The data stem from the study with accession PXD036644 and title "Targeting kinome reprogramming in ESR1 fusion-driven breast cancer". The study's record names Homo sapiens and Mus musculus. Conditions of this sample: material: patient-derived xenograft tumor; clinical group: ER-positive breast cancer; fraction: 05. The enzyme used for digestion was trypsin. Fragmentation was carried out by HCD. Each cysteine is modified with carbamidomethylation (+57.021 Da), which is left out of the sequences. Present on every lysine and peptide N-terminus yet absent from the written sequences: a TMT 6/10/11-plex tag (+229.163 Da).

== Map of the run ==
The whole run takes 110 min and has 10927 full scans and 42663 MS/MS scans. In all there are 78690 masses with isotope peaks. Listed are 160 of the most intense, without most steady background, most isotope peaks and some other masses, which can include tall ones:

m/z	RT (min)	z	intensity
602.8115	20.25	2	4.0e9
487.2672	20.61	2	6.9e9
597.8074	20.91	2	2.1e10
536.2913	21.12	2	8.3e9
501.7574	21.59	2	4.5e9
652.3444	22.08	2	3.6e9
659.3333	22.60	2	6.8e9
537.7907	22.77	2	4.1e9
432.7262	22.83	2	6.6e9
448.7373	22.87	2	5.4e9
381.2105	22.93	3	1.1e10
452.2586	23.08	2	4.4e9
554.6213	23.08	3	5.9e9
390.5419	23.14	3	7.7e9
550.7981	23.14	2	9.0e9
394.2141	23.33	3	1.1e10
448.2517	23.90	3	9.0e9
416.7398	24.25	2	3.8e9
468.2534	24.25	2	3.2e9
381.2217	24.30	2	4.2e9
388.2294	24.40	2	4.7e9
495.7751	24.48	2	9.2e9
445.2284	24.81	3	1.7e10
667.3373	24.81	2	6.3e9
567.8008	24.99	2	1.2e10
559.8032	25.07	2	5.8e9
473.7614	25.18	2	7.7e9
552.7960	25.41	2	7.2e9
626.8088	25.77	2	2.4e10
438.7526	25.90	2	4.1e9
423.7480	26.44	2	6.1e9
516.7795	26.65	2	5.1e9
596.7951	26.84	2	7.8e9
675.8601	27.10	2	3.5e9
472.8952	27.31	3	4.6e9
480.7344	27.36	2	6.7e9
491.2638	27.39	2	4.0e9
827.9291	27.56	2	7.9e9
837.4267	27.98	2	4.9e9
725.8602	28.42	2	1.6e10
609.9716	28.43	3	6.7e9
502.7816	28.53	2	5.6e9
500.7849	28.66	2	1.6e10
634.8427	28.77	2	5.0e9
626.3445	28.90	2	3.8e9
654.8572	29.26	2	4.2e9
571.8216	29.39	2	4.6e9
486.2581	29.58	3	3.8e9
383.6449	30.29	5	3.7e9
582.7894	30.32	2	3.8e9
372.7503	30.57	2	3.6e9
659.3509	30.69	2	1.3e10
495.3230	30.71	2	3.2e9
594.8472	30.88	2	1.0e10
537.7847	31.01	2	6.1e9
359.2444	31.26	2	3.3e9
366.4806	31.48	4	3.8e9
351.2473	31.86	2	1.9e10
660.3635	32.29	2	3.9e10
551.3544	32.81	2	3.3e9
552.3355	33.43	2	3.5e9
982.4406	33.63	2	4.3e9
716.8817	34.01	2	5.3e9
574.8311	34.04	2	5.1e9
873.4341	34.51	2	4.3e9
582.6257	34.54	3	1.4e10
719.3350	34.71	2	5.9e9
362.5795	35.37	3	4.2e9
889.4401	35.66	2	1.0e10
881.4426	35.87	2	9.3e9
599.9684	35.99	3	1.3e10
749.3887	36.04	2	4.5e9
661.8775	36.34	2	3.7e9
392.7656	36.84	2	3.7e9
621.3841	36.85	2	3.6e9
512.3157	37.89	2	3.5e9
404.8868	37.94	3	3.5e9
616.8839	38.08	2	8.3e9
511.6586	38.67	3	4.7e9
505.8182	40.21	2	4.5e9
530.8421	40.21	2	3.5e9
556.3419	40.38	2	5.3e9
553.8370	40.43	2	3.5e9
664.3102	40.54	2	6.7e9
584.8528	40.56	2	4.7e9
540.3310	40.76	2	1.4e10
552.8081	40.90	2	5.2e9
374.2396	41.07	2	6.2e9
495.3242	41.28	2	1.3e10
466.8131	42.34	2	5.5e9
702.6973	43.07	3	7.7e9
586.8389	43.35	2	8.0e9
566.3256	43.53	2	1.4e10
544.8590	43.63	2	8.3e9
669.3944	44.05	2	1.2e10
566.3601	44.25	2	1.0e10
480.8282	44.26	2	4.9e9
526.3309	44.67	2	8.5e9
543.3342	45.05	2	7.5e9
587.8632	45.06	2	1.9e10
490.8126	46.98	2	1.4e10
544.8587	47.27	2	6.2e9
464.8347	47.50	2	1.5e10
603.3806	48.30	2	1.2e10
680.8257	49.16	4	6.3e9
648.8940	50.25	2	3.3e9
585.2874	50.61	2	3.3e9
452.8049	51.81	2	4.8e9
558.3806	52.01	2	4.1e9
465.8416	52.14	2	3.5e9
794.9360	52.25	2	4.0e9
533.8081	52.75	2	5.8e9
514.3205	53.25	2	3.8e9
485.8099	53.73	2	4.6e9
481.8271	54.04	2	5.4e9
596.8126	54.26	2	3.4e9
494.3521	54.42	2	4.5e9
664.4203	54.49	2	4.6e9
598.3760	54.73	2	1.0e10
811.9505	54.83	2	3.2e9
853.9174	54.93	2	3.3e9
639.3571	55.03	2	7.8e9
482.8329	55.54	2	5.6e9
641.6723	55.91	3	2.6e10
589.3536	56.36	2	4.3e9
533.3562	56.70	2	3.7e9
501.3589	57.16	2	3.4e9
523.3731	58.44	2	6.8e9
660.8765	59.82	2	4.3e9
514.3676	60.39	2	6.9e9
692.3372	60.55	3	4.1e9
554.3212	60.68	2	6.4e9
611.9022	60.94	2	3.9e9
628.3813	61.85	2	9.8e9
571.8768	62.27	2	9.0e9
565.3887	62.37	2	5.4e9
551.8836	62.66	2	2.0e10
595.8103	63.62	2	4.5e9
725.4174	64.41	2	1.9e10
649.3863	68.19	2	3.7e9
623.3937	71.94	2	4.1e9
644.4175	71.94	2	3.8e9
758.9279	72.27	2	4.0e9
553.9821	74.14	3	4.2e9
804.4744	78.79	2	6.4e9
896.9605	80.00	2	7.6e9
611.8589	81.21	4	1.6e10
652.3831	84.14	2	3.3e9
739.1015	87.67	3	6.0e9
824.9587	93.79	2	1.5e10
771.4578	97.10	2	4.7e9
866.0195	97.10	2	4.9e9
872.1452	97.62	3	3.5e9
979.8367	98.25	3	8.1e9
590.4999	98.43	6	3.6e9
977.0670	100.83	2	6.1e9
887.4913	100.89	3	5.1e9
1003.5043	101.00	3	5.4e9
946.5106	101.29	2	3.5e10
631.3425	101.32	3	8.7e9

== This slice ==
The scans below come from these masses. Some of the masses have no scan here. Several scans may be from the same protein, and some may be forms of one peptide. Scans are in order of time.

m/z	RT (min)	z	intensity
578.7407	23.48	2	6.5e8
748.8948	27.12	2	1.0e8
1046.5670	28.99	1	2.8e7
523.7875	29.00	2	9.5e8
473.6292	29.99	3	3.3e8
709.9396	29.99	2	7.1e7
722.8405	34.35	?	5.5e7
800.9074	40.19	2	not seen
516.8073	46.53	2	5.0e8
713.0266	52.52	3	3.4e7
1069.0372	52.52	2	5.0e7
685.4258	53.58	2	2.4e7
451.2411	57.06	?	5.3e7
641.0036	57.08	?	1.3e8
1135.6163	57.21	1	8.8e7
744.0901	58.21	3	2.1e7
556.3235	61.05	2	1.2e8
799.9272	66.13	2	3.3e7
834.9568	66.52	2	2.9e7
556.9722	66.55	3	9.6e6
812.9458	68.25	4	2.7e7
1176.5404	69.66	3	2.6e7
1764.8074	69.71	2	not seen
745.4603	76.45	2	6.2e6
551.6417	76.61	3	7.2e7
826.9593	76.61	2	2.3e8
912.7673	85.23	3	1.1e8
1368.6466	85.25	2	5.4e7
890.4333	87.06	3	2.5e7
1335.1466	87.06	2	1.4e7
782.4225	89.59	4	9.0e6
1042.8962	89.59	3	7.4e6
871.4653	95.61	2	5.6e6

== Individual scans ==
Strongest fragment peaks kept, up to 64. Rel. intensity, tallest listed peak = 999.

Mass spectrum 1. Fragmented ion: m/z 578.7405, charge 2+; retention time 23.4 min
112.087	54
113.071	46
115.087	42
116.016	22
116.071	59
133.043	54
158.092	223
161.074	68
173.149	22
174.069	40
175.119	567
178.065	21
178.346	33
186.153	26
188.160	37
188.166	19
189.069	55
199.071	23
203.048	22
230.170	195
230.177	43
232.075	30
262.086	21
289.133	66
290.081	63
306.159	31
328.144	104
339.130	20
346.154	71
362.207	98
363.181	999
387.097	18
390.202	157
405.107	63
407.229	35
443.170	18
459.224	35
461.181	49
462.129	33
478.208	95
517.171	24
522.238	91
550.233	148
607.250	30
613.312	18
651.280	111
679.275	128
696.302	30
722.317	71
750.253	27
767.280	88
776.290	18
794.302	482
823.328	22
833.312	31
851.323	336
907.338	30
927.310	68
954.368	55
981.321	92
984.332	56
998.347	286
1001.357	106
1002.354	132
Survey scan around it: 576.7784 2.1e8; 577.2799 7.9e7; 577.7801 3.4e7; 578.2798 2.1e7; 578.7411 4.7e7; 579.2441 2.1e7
Peptide candidates:
1) CCEDGMR (99%)
Protein: Complement C3 (C3, P01027, Mus musculus)
Fragment assignments: 112.09 is immonium R-NH3; 133.04 is immonium C(cam); 158.09 is y_1-NH3; 161.07 is int(GM-CO); 175.12 is y_1; 189.07 is int(GM); 230.17 is whole tag; 262.09 is int(CE-CO); 289.13 is y_2-NH3; 290.08 is int(CE); 306.16 is y_2; 346.15 is y_3-NH3; 362.21 is a_1; 363.18 is y_3; 387.10 is int(CED-H2O); 390.20 is b_1; 405.11 is int(CED); 461.18 is y_4-NH3; 462.13 is int(CEDG); 478.21 is y_4; 522.24 is a_2; 550.23 is b_2; 607.25 is y_5; 651.28 is a_3; 679.28 is b_3; 750.25 is y_6-NH3; 767.28 is y_6; 776.29 is b_4-H2O; 794.30 is b_4; 823.33 is a_5; 833.31 is b_5-H2O; 851.32 is b_5

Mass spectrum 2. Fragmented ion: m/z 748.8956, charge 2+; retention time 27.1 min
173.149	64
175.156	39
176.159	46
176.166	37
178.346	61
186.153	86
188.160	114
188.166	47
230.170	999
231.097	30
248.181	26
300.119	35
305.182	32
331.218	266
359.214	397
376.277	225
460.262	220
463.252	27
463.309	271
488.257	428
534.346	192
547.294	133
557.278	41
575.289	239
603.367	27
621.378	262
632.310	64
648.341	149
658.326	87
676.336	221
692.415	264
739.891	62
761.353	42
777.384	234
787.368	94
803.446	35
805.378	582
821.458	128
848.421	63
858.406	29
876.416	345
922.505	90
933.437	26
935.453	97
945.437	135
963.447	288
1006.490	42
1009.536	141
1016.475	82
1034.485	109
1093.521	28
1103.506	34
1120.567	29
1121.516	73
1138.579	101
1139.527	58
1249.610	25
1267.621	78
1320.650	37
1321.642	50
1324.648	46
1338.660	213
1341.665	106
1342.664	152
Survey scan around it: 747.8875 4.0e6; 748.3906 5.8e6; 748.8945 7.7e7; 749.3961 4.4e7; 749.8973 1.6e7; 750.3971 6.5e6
Peptide candidates:
1) EESTEASASK (99%)
Protein: Signal peptide peptidase (Hm13, Q9D8V0, Mus musculus)
Fragment assignments: 230.17 is whole tag; 231.10 is int(TE); 331.22 is a_1; 359.21 is b_1; 376.28 is y_1; 460.26 is a_2; 463.31 is y_2; 488.26 is b_2; 534.35 is y_3; 547.29 is a_3; 557.28 is b_3-H2O; 575.29 is b_3; 603.37 is y_4-H2O; 621.38 is y_4; 648.34 is a_4; 658.33 is b_4-H2O; 676.34 is b_4; 692.42 is y_5; 739.89 is precursor-H2O²⁺; 777.38 is a_5; 787.37 is b_5-H2O; 803.45 is y_6-H2O; 805.38 is b_5; 821.46 is y_6; 848.42 is a_6; 858.41 is b_6-H2O; 876.42 is b_6; 922.51 is y_7; 935.45 is a_7; 945.44 is b_7-H2O; 963.45 is b_7; 1006.49 is a_8; 1009.54 is y_8; 1016.48 is b_8-H2O; 1034.49 is b_8; 1093.52 is a_9; 1103.51 is b_9-H2O; 1120.57 is y_9-H2O; 1121.52 is b_9; 1138.58 is y_9

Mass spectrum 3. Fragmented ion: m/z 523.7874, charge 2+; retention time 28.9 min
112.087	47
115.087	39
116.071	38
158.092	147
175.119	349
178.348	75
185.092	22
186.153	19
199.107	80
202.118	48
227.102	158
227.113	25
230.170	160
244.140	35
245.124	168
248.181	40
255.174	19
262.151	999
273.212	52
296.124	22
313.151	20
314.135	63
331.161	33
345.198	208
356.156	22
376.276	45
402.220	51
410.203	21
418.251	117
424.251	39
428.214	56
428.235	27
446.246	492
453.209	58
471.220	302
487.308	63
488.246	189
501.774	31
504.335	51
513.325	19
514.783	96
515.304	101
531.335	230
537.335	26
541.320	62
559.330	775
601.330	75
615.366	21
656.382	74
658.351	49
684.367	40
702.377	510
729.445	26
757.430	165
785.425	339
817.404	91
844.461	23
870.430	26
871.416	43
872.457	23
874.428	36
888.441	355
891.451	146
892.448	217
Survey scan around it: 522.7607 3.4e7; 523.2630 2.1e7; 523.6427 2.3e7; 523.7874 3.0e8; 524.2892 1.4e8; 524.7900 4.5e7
Peptide candidates:
1) DTLPESR (99%)
Protein: Complement C3 (C3, P01027, Mus musculus)
Fragment assignments: 112.09 is immonium R-NH3; 158.09 is y_1-NH3; 175.12 is y_1; 199.11 is int(PE-CO); 227.10 is int(PE); 230.17 is whole tag; 244.14 is y_2-H2O; 245.12 is y_2-NH3; 262.15 is y_2; 296.12 is int(PES-H2O); 314.14 is int(PES); 345.20 is b_1; 418.25 is a_2; 428.24 is b_2-H2O; 446.25 is b_2; 471.22 is y_4-NH3; 488.25 is y_4; 514.78 is precursor-H2O²⁺; 531.34 is a_3; 541.32 is b_3-H2O; 559.33 is b_3; 601.33 is y_5; 656.38 is b_4; 684.37 is y_6-H2O; 702.38 is y_6; 757.43 is a_5; 785.43 is b_5; 844.46 is a_6; 872.46 is b_6

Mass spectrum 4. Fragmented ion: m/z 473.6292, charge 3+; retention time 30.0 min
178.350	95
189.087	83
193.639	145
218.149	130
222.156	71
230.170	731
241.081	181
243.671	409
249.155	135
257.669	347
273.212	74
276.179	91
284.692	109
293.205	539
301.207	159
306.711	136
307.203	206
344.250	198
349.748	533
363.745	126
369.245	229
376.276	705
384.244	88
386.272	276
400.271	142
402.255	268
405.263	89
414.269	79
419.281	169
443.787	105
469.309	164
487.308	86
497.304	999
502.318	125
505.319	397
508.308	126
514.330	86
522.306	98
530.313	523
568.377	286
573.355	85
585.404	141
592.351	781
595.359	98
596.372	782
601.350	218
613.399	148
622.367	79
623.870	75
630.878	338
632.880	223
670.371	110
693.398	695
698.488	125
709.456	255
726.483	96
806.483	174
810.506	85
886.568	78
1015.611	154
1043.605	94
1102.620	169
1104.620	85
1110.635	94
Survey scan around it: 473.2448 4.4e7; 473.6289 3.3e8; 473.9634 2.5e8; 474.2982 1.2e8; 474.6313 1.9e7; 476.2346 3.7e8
Peptide candidates:
1) RQVLTSEK (99%)
Protein: Complement C3 (C3, P01027, Mus musculus)
Fragment assignments: 189.09 is int(TS); 193.64 is b_1²⁺; 230.17 is whole tag; 249.16 is b_2-NH3²⁺; 257.67 is b_2²⁺; 307.20 is b_3²⁺; 363.75 is b_4²⁺; 376.28 is y_1; 386.27 is b_1; 405.26 is b_5-H2O²⁺; 414.27 is b_5²⁺; 487.31 is y_2-H2O; 497.30 is b_2-NH3; 505.32 is y_2; 508.31 is y_7-H2O²⁺; 514.33 is b_2; 522.31 is b_7²⁺; 585.40 is a_3; 592.35 is y_3; 596.37 is b_3-NH3; 613.40 is b_3; 693.40 is y_4; 698.49 is a_4; 709.46 is b_4-NH3; 726.48 is b_4; 806.48 is y_5; 810.51 is b_5-NH3; 1015.61 is a_7; 1043.61 is b_7

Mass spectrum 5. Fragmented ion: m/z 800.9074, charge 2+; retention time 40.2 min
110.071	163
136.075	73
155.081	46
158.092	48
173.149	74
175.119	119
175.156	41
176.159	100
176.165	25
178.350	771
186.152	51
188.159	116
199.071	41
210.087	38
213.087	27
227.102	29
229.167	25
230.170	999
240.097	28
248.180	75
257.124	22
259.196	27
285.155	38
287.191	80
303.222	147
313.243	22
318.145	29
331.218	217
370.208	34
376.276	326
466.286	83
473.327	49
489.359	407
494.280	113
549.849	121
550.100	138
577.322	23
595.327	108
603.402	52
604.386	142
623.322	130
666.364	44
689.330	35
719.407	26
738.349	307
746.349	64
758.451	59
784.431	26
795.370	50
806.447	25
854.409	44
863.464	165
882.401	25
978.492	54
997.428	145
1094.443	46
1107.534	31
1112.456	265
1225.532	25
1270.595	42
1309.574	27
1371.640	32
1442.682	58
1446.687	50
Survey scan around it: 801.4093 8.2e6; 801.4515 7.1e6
Peptide candidates:
1) TYEDGSDDLK (99%)
Protein: Drebrin (DBN1, Q16643)
Fragment assignments: 136.08 is immonium Y; 230.17 is whole tag; 303.22 is a_1; 331.22 is b_1; 376.28 is y_1; 466.29 is a_2; 489.36 is y_2; 494.28 is b_2; 595.33 is a_3; 604.39 is y_3; 623.32 is b_3; 719.41 is y_4; 738.35 is b_4; 795.37 is b_5; 806.45 is y_5; 854.41 is a_6; 863.46 is y_6; 882.40 is b_6; 978.49 is y_7; 997.43 is b_7; 1094.44 is b_8-H2O; 1107.53 is y_8; 1112.46 is b_8; 1225.53 is b_9; 1270.60 is y_9

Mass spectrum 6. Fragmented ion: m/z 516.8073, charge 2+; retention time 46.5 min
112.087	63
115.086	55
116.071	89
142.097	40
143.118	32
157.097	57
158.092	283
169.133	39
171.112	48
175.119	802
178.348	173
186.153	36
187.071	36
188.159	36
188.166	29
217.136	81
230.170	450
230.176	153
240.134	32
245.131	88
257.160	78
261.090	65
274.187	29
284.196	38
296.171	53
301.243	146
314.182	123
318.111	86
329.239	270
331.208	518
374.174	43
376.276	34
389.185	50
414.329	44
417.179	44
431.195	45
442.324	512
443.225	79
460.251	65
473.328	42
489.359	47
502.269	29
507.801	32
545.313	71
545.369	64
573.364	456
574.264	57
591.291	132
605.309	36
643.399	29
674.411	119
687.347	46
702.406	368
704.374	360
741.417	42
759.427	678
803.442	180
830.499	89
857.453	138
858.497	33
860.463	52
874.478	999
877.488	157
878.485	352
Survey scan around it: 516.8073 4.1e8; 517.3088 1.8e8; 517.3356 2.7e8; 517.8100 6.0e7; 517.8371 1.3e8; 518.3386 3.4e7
Peptide candidates:
1) VLMEGVR (99%)
Protein: Complement C3 (C3, P01027, Mus musculus)
Fragment assignments: 112.09 is immonium R-NH3; 157.10 is int(GV); 158.09 is y_1-NH3; 175.12 is y_1; 187.07 is int(EG); 217.14 is int(LM-CO); 230.17 is whole tag; 245.13 is int(LM); 257.16 is y_2-NH3; 261.09 is int(ME); 274.19 is y_2; 301.24 is a_1; 314.18 is y_3-NH3; 318.11 is int(MEG); 329.24 is b_1; 331.21 is y_3; 374.17 is int(LME); 414.33 is a_2; 417.18 is int(MEGV); 431.20 is int(LMEG); 442.32 is b_2; 443.23 is y_4-NH3; 460.25 is y_4; 507.80 is precursor-H2O²⁺; 545.37 is a_3; 573.36 is b_3; 574.26 is y_5-NH3; 591.29 is y_5; 674.41 is a_4; 687.35 is y_6-NH3; 702.41 is b_4; 704.37 is y_6; 741.42 is b_5-H2O; 759.43 is b_5; 830.50 is a_6; 858.50 is b_6

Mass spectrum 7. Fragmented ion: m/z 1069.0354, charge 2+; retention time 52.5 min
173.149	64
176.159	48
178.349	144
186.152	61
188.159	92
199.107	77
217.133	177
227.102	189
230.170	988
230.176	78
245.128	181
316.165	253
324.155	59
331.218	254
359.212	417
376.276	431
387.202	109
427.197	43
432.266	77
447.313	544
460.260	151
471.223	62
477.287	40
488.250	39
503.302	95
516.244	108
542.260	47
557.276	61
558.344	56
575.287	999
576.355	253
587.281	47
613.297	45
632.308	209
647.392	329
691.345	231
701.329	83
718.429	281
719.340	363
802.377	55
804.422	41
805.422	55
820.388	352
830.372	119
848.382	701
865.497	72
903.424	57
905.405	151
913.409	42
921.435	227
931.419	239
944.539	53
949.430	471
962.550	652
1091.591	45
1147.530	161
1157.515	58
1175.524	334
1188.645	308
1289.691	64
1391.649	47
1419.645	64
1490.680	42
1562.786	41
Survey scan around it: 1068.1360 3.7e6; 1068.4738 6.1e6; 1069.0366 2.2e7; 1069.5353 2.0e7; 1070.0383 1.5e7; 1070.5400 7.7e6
Peptide candidates:
1) ETDGSETPEPFAAEAK (99%)
Protein: Staphylococcal nuclease domain-containing protein 1 (Snd1, Q78PY7, Mus musculus)
Fragment assignments: 199.11 is int(TP); 217.13 is int(PF-CO); 227.10 is int(PE); 230.17 is whole tag; 245.13 is int(PF); 316.17 is int(PFA); 324.16 is int(PEP); 331.22 is a_1; 359.21 is b_1; 376.28 is y_1; 387.20 is int(PFAA); 432.27 is a_2; 447.31 is y_2; 460.26 is b_2; 471.22 is int(PEPF); 516.24 is int(PFAAE); 542.26 is int(PEPFA); 557.28 is b_3-H2O; 558.34 is y_3-H2O; 575.29 is b_3; 576.36 is y_3; 587.28 is int(PFAAEA); 613.30 is int(PEPFAA); 632.31 is b_4; 647.39 is y_4; 691.35 is a_5; 701.33 is b_5-H2O; 718.43 is y_5; 719.34 is b_5; 820.39 is a_6; 830.37 is b_6-H2O; 848.38 is b_6; 865.50 is y_6; 921.44 is a_7; 931.42 is b_7-H2O; 944.54 is y_7-H2O; 949.43 is b_7; 962.55 is y_7; 1091.59 is y_8; 1147.53 is a_9; 1157.52 is b_9-H2O; 1175.52 is b_9; 1188.65 is y_9; 1289.69 is y_10; 1391.65 is a_11; 1419.65 is b_11; 1490.68 is b_12; 1562.79 is y_13

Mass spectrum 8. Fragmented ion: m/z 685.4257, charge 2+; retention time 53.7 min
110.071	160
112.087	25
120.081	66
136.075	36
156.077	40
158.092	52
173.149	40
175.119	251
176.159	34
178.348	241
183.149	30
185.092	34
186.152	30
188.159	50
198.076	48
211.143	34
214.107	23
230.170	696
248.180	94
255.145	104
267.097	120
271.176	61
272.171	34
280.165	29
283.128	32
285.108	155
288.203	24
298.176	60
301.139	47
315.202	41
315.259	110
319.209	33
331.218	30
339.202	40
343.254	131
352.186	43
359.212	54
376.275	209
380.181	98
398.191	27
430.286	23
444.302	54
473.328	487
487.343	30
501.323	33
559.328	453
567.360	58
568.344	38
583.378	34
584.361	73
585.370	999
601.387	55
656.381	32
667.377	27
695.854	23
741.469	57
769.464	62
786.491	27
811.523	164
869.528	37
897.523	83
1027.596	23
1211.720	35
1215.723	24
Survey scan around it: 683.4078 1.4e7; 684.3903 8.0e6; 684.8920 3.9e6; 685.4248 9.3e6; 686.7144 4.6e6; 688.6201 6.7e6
Peptide candidates:
1) ITDPIQPK (99%)
Protein: Anoctamin-1 (ANO1, Q5XXA6)
Fragment assignments: 230.17 is whole tag; 315.26 is a_1; 339.20 is int(PIQ); 343.25 is b_1; 376.28 is y_1; 444.30 is b_2; 473.33 is y_2; 559.33 is b_3; 583.38 is y_3-H2O; 584.36 is y_3-NH3; 601.39 is y_3; 656.38 is b_4; 741.47 is a_5; 769.46 is b_5; 811.52 is y_5; 869.53 is a_6; 897.52 is b_6; 1027.60 is y_7

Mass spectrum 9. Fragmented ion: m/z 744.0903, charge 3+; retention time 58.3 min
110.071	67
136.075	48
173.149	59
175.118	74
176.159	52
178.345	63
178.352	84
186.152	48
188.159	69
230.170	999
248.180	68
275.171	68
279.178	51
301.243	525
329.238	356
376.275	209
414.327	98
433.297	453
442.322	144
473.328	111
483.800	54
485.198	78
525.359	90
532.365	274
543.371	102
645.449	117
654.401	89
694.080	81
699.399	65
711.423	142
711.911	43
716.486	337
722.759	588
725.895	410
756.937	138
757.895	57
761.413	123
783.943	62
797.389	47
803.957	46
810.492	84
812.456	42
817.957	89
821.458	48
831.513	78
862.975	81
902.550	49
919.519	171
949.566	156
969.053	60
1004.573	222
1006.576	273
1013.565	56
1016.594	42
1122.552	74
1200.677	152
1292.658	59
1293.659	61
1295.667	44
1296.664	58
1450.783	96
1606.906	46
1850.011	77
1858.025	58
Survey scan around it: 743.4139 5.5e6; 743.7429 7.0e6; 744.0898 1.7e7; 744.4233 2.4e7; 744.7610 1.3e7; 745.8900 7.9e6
Peptide candidates:
1) VLM[+15.9949]EGVRPSNADALVGK (99%)
Protein: Complement C3 (C3, P01027, Mus musculus)
Fragment assignments: 230.17 is whole tag; 301.24 is a_1; 329.24 is b_1; 376.28 is y_1; 414.33 is a_2; 433.30 is y_2; 442.32 is b_2; 485.20 is int(PSNAD); 525.36 is b_3-CH4SO; 532.37 is y_3; 645.45 is y_4; 654.40 is b_4-CH4SO; 711.42 is b_5-CH4SO; 716.49 is y_5; 722.76 is precursor-CH4SO³⁺; 756.94 is y_13²⁺; 757.90 is b_12²⁺; 810.49 is b_6-CH4SO; 812.46 is y_14-H2O²⁺; 821.46 is y_14²⁺; 831.51 is y_6; 902.55 is y_7; 1013.57 is b_7-NH3; 1016.59 is y_8; 1200.68 is y_10; 1450.78 is b_12-CH4SO

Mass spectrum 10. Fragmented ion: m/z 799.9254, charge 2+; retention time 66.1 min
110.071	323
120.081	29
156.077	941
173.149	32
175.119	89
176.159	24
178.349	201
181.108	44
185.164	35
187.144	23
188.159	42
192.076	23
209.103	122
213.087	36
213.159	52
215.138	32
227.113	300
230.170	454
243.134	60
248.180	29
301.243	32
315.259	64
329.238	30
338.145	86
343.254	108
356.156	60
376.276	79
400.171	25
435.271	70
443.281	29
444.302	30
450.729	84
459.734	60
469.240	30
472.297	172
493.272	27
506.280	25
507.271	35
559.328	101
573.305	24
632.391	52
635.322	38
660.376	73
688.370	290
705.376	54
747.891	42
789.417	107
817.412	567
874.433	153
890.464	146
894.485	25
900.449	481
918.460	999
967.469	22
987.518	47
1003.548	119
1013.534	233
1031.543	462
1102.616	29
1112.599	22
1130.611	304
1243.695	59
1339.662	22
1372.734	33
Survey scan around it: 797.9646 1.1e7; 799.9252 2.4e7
Peptide candidates:
1) LESEETIVLEAH (99%)
Protein: Complement C3 (C3, P01027, Mus musculus)
Fragment assignments: 110.07 is immonium H; 156.08 is y_1; 185.16 is int(IV-CO); 187.14 is int(TI-CO); 209.10 is y_2-H2O; 213.16 is int(IV); 215.14 is int(TI); 227.11 is y_2; 230.17 is whole tag; 243.13 is int(LE); 315.26 is a_1; 338.15 is y_3-H2O; 343.25 is b_1; 356.16 is y_3; 444.30 is a_2; 469.24 is y_4; 472.30 is b_2; 559.33 is b_3; 660.38 is a_4; 688.37 is b_4; 789.42 is a_5; 817.41 is b_5; 890.46 is a_6; 900.45 is b_6-H2O; 918.46 is b_6; 1003.55 is a_7; 1013.53 is b_7-H2O; 1031.54 is b_7; 1102.62 is a_8; 1112.60 is b_8-H2O; 1130.61 is b_8; 1243.70 is b_9; 1372.73 is b_10

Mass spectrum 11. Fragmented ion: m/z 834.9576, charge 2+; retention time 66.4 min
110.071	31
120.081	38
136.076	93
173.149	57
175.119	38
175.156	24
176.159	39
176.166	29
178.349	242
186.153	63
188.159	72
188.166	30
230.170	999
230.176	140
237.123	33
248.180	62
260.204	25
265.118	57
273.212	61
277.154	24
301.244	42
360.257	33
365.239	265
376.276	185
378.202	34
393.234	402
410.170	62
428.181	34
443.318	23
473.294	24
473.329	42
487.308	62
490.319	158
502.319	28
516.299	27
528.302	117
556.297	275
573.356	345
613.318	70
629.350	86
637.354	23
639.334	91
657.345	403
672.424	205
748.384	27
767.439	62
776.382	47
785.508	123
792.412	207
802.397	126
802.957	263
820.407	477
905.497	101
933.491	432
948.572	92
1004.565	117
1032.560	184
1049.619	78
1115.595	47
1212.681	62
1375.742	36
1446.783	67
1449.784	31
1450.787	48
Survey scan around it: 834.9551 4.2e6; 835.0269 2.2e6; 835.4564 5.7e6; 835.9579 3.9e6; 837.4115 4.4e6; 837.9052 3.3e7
Peptide candidates:
1) YYTYLVM[+15.9949]NK (99%)
Protein: Complement C3 (C3, P01027, Mus musculus)
Fragment assignments: 136.08 is immonium Y; 230.17 is whole tag; 237.12 is int(YT-CO); 265.12 is int(YT); 277.15 is int(YL); 365.24 is a_1; 376.28 is y_1; 378.20 is int(TYL); 393.23 is b_1; 410.17 is int(YTY-H2O); 428.18 is int(YTY); 473.29 is y_2-NH3; 490.32 is y_2; 528.30 is a_2; 556.30 is b_2; 573.36 is y_3-CH4SO; 629.35 is a_3; 637.35 is y_3; 639.33 is b_3-H2O; 657.35 is b_3; 672.42 is y_4-CH4SO; 785.51 is y_5-CH4SO; 792.41 is a_4; 802.40 is b_4-H2O; 802.96 is precursor-CH4SO²⁺; 820.41 is b_4; 905.50 is a_5; 933.49 is b_5; 948.57 is y_6-CH4SO; 1004.57 is a_6; 1032.56 is b_6; 1049.62 is y_7-CH4SO; 1115.60 is b_7-CH4SO; 1212.68 is y_8-CH4SO

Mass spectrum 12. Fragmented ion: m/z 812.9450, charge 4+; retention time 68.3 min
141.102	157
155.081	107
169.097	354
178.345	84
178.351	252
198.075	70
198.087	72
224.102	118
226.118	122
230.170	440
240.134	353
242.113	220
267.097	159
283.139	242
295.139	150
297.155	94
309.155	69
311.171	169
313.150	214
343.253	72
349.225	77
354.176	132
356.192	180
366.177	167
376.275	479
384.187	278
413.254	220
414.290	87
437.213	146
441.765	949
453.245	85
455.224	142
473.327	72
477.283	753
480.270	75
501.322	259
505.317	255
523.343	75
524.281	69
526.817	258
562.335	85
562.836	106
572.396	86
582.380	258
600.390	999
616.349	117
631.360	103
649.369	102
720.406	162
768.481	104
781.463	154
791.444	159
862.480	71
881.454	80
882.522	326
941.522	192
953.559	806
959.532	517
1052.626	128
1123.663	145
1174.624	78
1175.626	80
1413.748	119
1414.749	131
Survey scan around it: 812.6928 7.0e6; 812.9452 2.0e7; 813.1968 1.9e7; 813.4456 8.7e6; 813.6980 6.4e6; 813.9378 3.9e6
Peptide candidates:
1) LASVPAGGAVAVSAAP[+15.9949]GSAAPAAGSAPAAAEEK (25%)
2) LASVPAGGAVAVSAAPGSAAPAAGSAP[+15.9949]AAAEEK (10%)
These differ only in where the modification sits.
Protein: Large ribosomal subunit protein P2 (RPLP2, P05387), if the peptide is right
Fragment assignments, assuming the first: 226.12 is int(PAG); 230.17 is whole tag; 240.13 is int(AAP); 242.11 is int(AP[+15.9949]G); 283.14 is int(PAGG); 297.16 is int(PAAG); 311.17 is int(AAPA); 313.15 is int(AAP[+15.9949]G); 343.25 is b_1; 354.18 is int(PAGGA); 376.28 is y_1; 384.19 is int(PAAGS); 414.29 is b_2; 453.25 is int(PAGGAV); 455.22 is int(PAAGSA); 473.33 is a_3; 501.32 is b_3; 505.32 is y_2; 572.40 is a_4; 582.38 is b_4-H2O; 600.39 is b_4; 616.35 is y_3-H2O; 768.48 is b_6; 882.52 is b_8; 953.56 is b_9; 1052.63 is b_10; 1123.66 is b_11

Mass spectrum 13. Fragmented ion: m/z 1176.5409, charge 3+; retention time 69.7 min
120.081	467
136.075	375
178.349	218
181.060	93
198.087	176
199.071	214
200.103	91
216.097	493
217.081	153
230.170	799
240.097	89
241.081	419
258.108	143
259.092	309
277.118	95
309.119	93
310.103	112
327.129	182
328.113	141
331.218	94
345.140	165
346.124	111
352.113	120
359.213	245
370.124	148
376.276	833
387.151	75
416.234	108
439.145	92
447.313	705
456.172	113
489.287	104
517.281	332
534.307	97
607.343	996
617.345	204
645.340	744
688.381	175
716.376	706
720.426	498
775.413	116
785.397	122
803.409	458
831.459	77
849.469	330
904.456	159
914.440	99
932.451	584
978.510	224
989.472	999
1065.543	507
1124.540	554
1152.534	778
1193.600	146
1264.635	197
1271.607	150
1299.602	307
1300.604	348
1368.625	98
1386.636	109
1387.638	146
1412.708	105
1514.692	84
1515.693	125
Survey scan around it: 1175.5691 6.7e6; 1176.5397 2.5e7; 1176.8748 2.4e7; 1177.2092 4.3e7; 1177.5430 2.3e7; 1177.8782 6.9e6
Peptide candidates:
1) EGTQASEGYFSQSQEEEFAQSEELCAK (99%)
Protein: Drebrin (DBN1, Q16643)
Fragment assignments: 120.08 is immonium F; 136.08 is immonium Y; 198.09 is int(SQ-H2O); 199.07 is int(SE-H2O); 200.10 is int(QA); 216.10 is int(SQ); 217.08 is int(SE); 230.17 is whole tag; 240.10 is int(QE-H2O); 241.08 is int(EE-H2O); 258.11 is int(QE); 259.09 is int(EE); 277.12 is int(EF); 327.13 is int(SQE-H2O); 328.11 is int(SEE-H2O); 331.22 is a_1; 345.14 is int(SQE); 346.12 is int(SEE); 359.21 is b_1; 376.28 is y_1; 387.15 is int(QEE); 416.23 is b_2; 447.31 is y_2; 489.29 is a_3; 517.28 is b_3; 607.34 is y_3; 617.35 is a_4; 645.34 is b_4; 688.38 is a_5; 716.38 is b_5; 720.43 is y_4; 775.41 is a_6; 785.40 is b_6-H2O; 803.41 is b_6; 831.46 is y_5-H2O; 849.47 is y_5; 904.46 is a_7; 914.44 is b_7-H2O; 932.45 is b_7; 978.51 is y_6; 989.47 is b_8; 1065.54 is y_7; 1124.54 is a_9; 1152.53 is b_9; 1193.60 is y_8; 1264.64 is y_9; 1271.61 is a_10; 1299.60 is b_10; 1300.60 is b_10+i; 1368.63 is b_11-H2O; 1386.64 is b_11; 1387.64 is b_11+i; 1514.69 is b_12; 1515.69 is b_12+i

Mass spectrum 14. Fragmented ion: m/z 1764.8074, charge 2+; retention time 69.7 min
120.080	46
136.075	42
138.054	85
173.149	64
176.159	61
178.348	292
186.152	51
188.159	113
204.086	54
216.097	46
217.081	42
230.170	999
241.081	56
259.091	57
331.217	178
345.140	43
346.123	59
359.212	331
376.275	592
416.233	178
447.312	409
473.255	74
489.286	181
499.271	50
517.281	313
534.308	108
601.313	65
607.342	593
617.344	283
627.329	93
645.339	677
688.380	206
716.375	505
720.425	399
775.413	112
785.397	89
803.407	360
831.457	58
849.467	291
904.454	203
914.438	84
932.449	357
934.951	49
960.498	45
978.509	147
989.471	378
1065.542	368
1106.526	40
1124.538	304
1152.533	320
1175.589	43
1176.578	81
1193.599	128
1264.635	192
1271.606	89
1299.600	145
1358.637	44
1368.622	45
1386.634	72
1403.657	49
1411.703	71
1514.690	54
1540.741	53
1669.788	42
Peptide candidates:
1) EGTQASEGYFSQSQEEEFAQSEELCAK via the M+1 peak (95%)
Protein: Drebrin (DBN1, Q16643)
Fragment assignments: 120.08 is immonium F; 136.08 is immonium Y; 216.10 is int(SQ); 217.08 is int(SE); 230.17 is whole tag; 241.08 is int(EE-H2O); 259.09 is int(EE); 331.22 is a_1; 345.14 is int(SQE); 346.12 is int(SEE); 359.21 is b_1; 376.28 is y_1; 416.23 is b_2; 447.31 is y_2; 489.29 is a_3; 499.27 is b_3-H2O; 517.28 is b_3; 607.34 is y_3; 617.34 is a_4; 627.33 is b_4-H2O; 645.34 is b_4; 688.38 is a_5; 716.38 is b_5; 720.43 is y_4; 775.41 is a_6; 785.40 is b_6-H2O; 803.41 is b_6; 831.46 is y_5-H2O; 849.47 is y_5; 904.45 is a_7; 914.44 is b_7-H2O; 932.45 is b_7; 960.50 is y_6-H2O; 978.51 is y_6; 989.47 is b_8; 1065.54 is y_7; 1124.54 is a_9; 1152.53 is b_9; 1175.59 is y_8-H2O; 1176.58 is y_8-NH3; 1193.60 is y_8; 1264.64 is y_9; 1271.61 is a_10; 1299.60 is b_10; 1358.64 is a_11; 1368.62 is b_11-H2O; 1386.63 is b_11; 1411.70 is y_10; 1514.69 is b_12; 1540.74 is y_11; 1669.79 is y_12

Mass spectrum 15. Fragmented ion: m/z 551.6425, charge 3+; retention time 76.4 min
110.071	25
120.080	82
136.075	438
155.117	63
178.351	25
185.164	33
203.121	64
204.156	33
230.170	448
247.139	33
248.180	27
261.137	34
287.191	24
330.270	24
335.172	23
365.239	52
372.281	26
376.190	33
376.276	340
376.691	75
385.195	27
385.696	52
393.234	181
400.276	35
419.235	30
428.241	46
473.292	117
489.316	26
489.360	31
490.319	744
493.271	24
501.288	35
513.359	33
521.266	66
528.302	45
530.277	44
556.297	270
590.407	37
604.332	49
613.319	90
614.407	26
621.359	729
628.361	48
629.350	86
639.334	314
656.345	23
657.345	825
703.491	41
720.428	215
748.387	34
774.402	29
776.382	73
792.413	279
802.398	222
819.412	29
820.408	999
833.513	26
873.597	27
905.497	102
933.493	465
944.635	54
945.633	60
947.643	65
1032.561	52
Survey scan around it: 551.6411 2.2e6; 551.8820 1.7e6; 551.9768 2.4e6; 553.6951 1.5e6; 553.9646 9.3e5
Compared with scan 11, this peptide measures about 15.99 Da lighter. Shared peaks include scan 11's b_1, b_2, b_3, b_4, b_5, b_6, y_1 and y_2. Shifted by that mass: scan 11's y_3 to 621.36.
Peptide candidates:
1) YYTYLVMNK (99%)
Protein: Complement C3 (C3, P01027, Mus musculus)
Fragment assignments: 136.08 is immonium Y; 230.17 is whole tag; 365.24 is a_1; 376.28 is y_1; 393.23 is b_1; 473.29 is y_2-NH3; 490.32 is y_2; 528.30 is a_2; 556.30 is b_2; 604.33 is y_3-NH3; 621.36 is y_3; 629.35 is a_3; 639.33 is b_3-H2O; 657.35 is b_3; 720.43 is y_4; 792.41 is a_4; 802.40 is b_4-H2O; 820.41 is b_4; 833.51 is y_5; 905.50 is a_5; 933.49 is b_5; 1032.56 is b_6

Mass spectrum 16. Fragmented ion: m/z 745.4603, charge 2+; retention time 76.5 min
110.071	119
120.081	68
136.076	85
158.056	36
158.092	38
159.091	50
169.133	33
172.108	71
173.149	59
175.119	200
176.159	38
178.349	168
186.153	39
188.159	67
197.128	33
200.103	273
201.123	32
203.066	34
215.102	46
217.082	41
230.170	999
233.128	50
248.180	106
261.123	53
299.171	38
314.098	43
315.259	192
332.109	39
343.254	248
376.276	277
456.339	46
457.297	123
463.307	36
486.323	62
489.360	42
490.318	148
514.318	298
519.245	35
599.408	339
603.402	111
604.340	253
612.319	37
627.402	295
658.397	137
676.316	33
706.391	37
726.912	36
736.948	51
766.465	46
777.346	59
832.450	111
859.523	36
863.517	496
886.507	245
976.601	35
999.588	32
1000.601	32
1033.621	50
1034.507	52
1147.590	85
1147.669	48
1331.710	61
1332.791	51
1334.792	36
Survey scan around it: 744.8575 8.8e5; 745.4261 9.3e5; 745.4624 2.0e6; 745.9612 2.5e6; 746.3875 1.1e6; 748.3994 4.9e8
Peptide candidates:
1) LNGLPYLNK (99%)
Protein: Exostosin-like 3 (EXTL3, O43909)
Fragment assignments: 136.08 is immonium Y; 230.17 is whole tag; 315.26 is a_1; 343.25 is b_1; 376.28 is y_1; 457.30 is b_2; 486.32 is a_3; 490.32 is y_2; 514.32 is b_3; 599.41 is a_4; 603.40 is y_3; 627.40 is b_4; 736.95 is precursor-NH3²⁺; 766.47 is y_4; 863.52 is y_5; 976.60 is y_6; 1000.60 is b_7; 1033.62 is y_7; 1147.67 is y_8

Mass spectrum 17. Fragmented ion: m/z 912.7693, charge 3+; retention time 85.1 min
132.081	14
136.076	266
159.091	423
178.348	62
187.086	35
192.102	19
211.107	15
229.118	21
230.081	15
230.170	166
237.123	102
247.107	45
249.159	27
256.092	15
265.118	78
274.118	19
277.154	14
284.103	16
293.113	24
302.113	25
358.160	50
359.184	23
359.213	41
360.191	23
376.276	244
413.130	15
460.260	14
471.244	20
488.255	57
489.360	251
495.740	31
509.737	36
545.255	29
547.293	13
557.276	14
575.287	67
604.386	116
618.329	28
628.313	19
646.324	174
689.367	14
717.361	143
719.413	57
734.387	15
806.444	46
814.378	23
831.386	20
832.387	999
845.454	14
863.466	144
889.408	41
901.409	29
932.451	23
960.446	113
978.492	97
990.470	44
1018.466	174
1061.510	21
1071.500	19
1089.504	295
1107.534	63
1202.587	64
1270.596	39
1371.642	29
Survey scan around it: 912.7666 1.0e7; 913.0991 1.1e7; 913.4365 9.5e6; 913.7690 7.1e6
Relative to scan 5, this peptide measures about 1135.49 Da heavier. Shared peaks include scan 5's y_2, y_3, y_4, y_5, y_6, y_7, y_8 and y_9.
Peptide candidates:
1) EESAADWALYTYEDGSDDLK (99%)
Protein: Drebrin (DBN1, Q16643)
Fragment assignments: 136.08 is immonium Y; 159.09 is immonium W; 229.12 is int(DL); 230.17 is whole tag; 237.12 is int(YT-CO); 247.11 is int(YT-H2O); 249.16 is int(LY-CO); 265.12 is int(YT); 274.12 is int(DW-CO); 277.15 is int(LY); 293.11 is int(YE); 302.11 is int(DW); 359.21 is b_1; 376.28 is y_1; 460.26 is a_2; 488.26 is b_2; 489.36 is y_2; 547.29 is a_3; 557.28 is b_3-H2O; 575.29 is b_3; 604.39 is y_3; 618.33 is a_4; 628.31 is b_4-H2O; 646.32 is b_4; 689.37 is a_5; 717.36 is b_5; 719.41 is y_4; 806.44 is y_5; 814.38 is b_6-H2O; 832.39 is b_6; 845.45 is y_6-H2O; 863.47 is y_6; 978.49 is y_7; 990.47 is a_7; 1018.47 is b_7; 1061.51 is a_8; 1071.50 is b_8-H2O; 1089.50 is b_8; 1107.53 is y_8; 1202.59 is b_9; 1270.60 is y_9; 1371.64 is y_10

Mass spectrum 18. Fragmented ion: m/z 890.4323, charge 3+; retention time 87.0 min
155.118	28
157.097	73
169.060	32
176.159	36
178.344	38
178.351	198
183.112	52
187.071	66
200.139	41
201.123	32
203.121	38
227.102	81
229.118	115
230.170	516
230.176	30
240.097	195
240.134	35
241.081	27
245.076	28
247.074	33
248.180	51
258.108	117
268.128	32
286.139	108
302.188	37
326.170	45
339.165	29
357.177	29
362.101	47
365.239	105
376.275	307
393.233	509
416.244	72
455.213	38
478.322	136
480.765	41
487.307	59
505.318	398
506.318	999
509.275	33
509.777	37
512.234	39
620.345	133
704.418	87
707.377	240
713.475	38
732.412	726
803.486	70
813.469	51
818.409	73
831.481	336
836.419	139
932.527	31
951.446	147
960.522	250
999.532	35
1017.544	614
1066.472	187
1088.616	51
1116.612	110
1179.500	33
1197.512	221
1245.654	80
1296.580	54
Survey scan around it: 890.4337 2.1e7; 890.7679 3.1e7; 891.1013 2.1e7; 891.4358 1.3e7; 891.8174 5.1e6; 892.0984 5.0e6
Peptide candidates:
1) YIPEVEGVEQVMDDESDEK (99%)
Protein: NFU1 iron-sulfur cluster scaffold homolog, mitochondrial (NFU1, Q9UMS0)
Fragment assignments: 157.10 is int(GV); 169.06 is int(EG-H2O); 187.07 is int(EG); 201.12 is int(EV-CO); 227.10 is int(PE); 229.12 is int(EV); 230.17 is whole tag; 240.10 is int(EQ-H2O); 245.08 is int(DE); 247.07 is int(MD); 258.11 is int(EQ); 268.13 is int(VEG-H2O); 286.14 is int(VEG); 326.17 is int(PEV); 339.17 is int(VEQ-H2O); 357.18 is int(VEQ); 362.10 is int(MDD); 365.24 is a_1; 376.28 is y_1; 393.23 is b_1; 455.21 is int(PEVE); 478.32 is a_2; 487.31 is y_2-H2O; 505.32 is y_2; 506.32 is b_2; 512.23 is int(PEVEG); 620.35 is y_3; 704.42 is a_4; 707.38 is y_4; 732.41 is b_4; 803.49 is a_5; 813.47 is b_5-H2O; 818.41 is y_5-H2O; 831.48 is b_5; 836.42 is y_5; 932.53 is a_6; 951.45 is y_6; 960.52 is b_6; 999.53 is b_7-H2O; 1017.54 is b_7; 1066.47 is y_7; 1088.62 is a_8; 1116.61 is b_8; 1179.50 is y_8-H2O; 1197.51 is y_8; 1245.65 is b_9; 1296.58 is y_9

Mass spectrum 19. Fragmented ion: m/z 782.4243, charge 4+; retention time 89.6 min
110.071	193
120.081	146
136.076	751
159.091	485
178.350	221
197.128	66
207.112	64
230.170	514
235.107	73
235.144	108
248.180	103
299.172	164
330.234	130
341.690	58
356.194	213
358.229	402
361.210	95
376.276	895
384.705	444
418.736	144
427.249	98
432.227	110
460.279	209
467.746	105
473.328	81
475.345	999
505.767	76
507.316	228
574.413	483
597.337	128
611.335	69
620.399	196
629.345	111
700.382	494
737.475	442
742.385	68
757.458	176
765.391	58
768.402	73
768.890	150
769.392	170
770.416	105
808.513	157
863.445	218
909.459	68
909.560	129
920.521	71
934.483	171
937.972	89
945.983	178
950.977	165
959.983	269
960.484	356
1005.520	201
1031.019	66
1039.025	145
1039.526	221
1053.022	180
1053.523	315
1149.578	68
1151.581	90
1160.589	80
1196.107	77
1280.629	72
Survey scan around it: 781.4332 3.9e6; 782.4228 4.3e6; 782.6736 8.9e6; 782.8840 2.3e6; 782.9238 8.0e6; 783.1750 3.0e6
Peptide candidates:
1) QPSSAYAAFNNRPPSTWLTAYVVK (99%)
Protein: Complement C3 (C3, P01027, Mus musculus)
Fragment assignments: 120.08 is immonium F; 136.08 is immonium Y; 159.09 is immonium W; 207.11 is int(AY-CO); 230.17 is whole tag; 235.11 is int(AY); 330.23 is a_1; 358.23 is b_1; 376.28 is y_1; 475.35 is y_2; 574.41 is y_3; 611.34 is b_4-H2O; 629.35 is b_4; 700.38 is b_5; 737.48 is y_4; 768.89 is b_12²⁺; 769.39 is b_12²⁺+i; 808.51 is y_5; 863.45 is b_6; 909.46 is b_15²⁺; 909.56 is y_6; 934.48 is b_7; 950.98 is b_16-H2O²⁺; 959.98 is b_16²⁺; 960.48 is b_16²⁺+i; 1005.52 is b_8; 1053.02 is b_17²⁺; 1053.52 is b_17²⁺+i; 1151.58 is b_19-NH3²⁺
Further peaks fit a co-eluting peptide: MVHNGIEYGDM[+15.9949]QLICEAYHLMK/4 at m/z 782.39, with 460.28 is b_2; 507.32 is y_2; 597.34 is b_3; 620.40 is y_3; 757.46 is y_4; 768.40 is b_5; 920.52 is y_5; 1280.63 is y_8

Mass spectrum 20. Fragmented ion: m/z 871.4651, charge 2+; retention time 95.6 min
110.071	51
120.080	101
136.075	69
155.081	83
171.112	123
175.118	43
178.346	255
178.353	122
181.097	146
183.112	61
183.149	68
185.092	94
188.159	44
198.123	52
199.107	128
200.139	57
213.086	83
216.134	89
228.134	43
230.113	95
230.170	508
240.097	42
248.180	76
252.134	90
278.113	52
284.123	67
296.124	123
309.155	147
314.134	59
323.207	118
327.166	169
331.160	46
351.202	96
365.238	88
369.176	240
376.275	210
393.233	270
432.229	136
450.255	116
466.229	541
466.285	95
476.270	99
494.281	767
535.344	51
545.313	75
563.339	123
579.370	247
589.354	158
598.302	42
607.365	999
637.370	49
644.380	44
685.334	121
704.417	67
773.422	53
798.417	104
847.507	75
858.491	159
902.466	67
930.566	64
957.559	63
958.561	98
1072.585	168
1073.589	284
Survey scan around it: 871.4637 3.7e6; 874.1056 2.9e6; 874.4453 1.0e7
Peptide candidates:
1) SDLVEEFWMK (90%)
Protein: [F-actin]-monooxygenase MICAL3 (MICAL3, Q7RTP6)
Fragment assignments: 120.08 is immonium F; 230.17 is whole tag; 376.28 is y_1; 432.23 is b_2; 545.31 is b_3; 644.38 is b_4; 773.42 is b_5; 902.47 is b_6

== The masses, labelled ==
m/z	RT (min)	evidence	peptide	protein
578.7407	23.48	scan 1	CCEDGMR	C3
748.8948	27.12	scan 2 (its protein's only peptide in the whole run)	EESTEASASK	Hm13 (rests on one peptide)
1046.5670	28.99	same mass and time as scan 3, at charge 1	DTLPESR	C3
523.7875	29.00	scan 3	DTLPESR	C3
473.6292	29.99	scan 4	RQVLTSEK	C3
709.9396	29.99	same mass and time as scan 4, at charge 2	RQVLTSEK	C3
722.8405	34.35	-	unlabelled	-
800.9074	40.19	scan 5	TYEDGSDDLK	DBN1
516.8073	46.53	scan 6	VLMEGVR	C3
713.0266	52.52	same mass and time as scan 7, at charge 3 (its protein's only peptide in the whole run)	ETDGSETPEPFAAEAK	Snd1 (rests on one peptide)
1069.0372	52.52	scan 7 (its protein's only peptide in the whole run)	ETDGSETPEPFAAEAK	Snd1 (rests on one peptide)
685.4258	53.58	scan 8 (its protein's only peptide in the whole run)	ITDPIQPK	ANO1 (rests on one peptide)
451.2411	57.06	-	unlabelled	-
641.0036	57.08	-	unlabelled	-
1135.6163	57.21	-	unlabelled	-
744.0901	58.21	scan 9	VLM[+15.9949]EGVRPSNADALVGK	C3
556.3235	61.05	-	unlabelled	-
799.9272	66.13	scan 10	LESEETIVLEAH	C3
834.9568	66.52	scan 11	YYTYLVM[+15.9949]NK	C3
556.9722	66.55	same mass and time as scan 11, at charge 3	YYTYLVM[+15.9949]NK	C3
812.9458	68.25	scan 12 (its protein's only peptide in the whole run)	LASVPAGGAVAVSAAP[+15.9949]GSAAPAAGSAPAAAEEK (only a guess)	RPLP2, if the peptide is right (rests on one peptide)
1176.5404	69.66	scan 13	EGTQASEGYFSQSQEEEFAQSEELCAK	DBN1
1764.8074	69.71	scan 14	EGTQASEGYFSQSQEEEFAQSEELCAK via the M+1 peak	DBN1
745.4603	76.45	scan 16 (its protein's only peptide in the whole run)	LNGLPYLNK	EXTL3 (rests on one peptide)
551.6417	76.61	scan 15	YYTYLVMNK	C3
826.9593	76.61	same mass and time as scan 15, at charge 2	YYTYLVMNK	C3
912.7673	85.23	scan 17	EESAADWALYTYEDGSDDLK	DBN1
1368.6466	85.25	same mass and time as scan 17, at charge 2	EESAADWALYTYEDGSDDLK	DBN1
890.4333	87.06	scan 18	YIPEVEGVEQVMDDESDEK	NFU1
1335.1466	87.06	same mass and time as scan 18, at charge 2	YIPEVEGVEQVMDDESDEK	NFU1
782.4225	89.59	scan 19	QPSSAYAAFNNRPPSTWLTAYVVK	C3
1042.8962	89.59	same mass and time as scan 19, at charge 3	QPSSAYAAFNNRPPSTWLTAYVVK	C3
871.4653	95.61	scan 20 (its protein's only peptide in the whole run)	SDLVEEFWMK	MICAL3 (rests on one peptide)

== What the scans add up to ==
- Scans 1, 3, 4, 6, 9, 10, 11, 15 and 19: 8 peptides of Complement C3 (C3, P01027, Mus musculus). These scans cover residues 38-49, 67-74, 307-323, 429-435, 489-497, 693-699 and 1061-1084 of its 1663 residues.
- Scans 5, 13, 14 and 17: 3 peptides of Drebrin (DBN1, Q16643). These scans cover residues 23-42 and 589-615 of its 649 residues.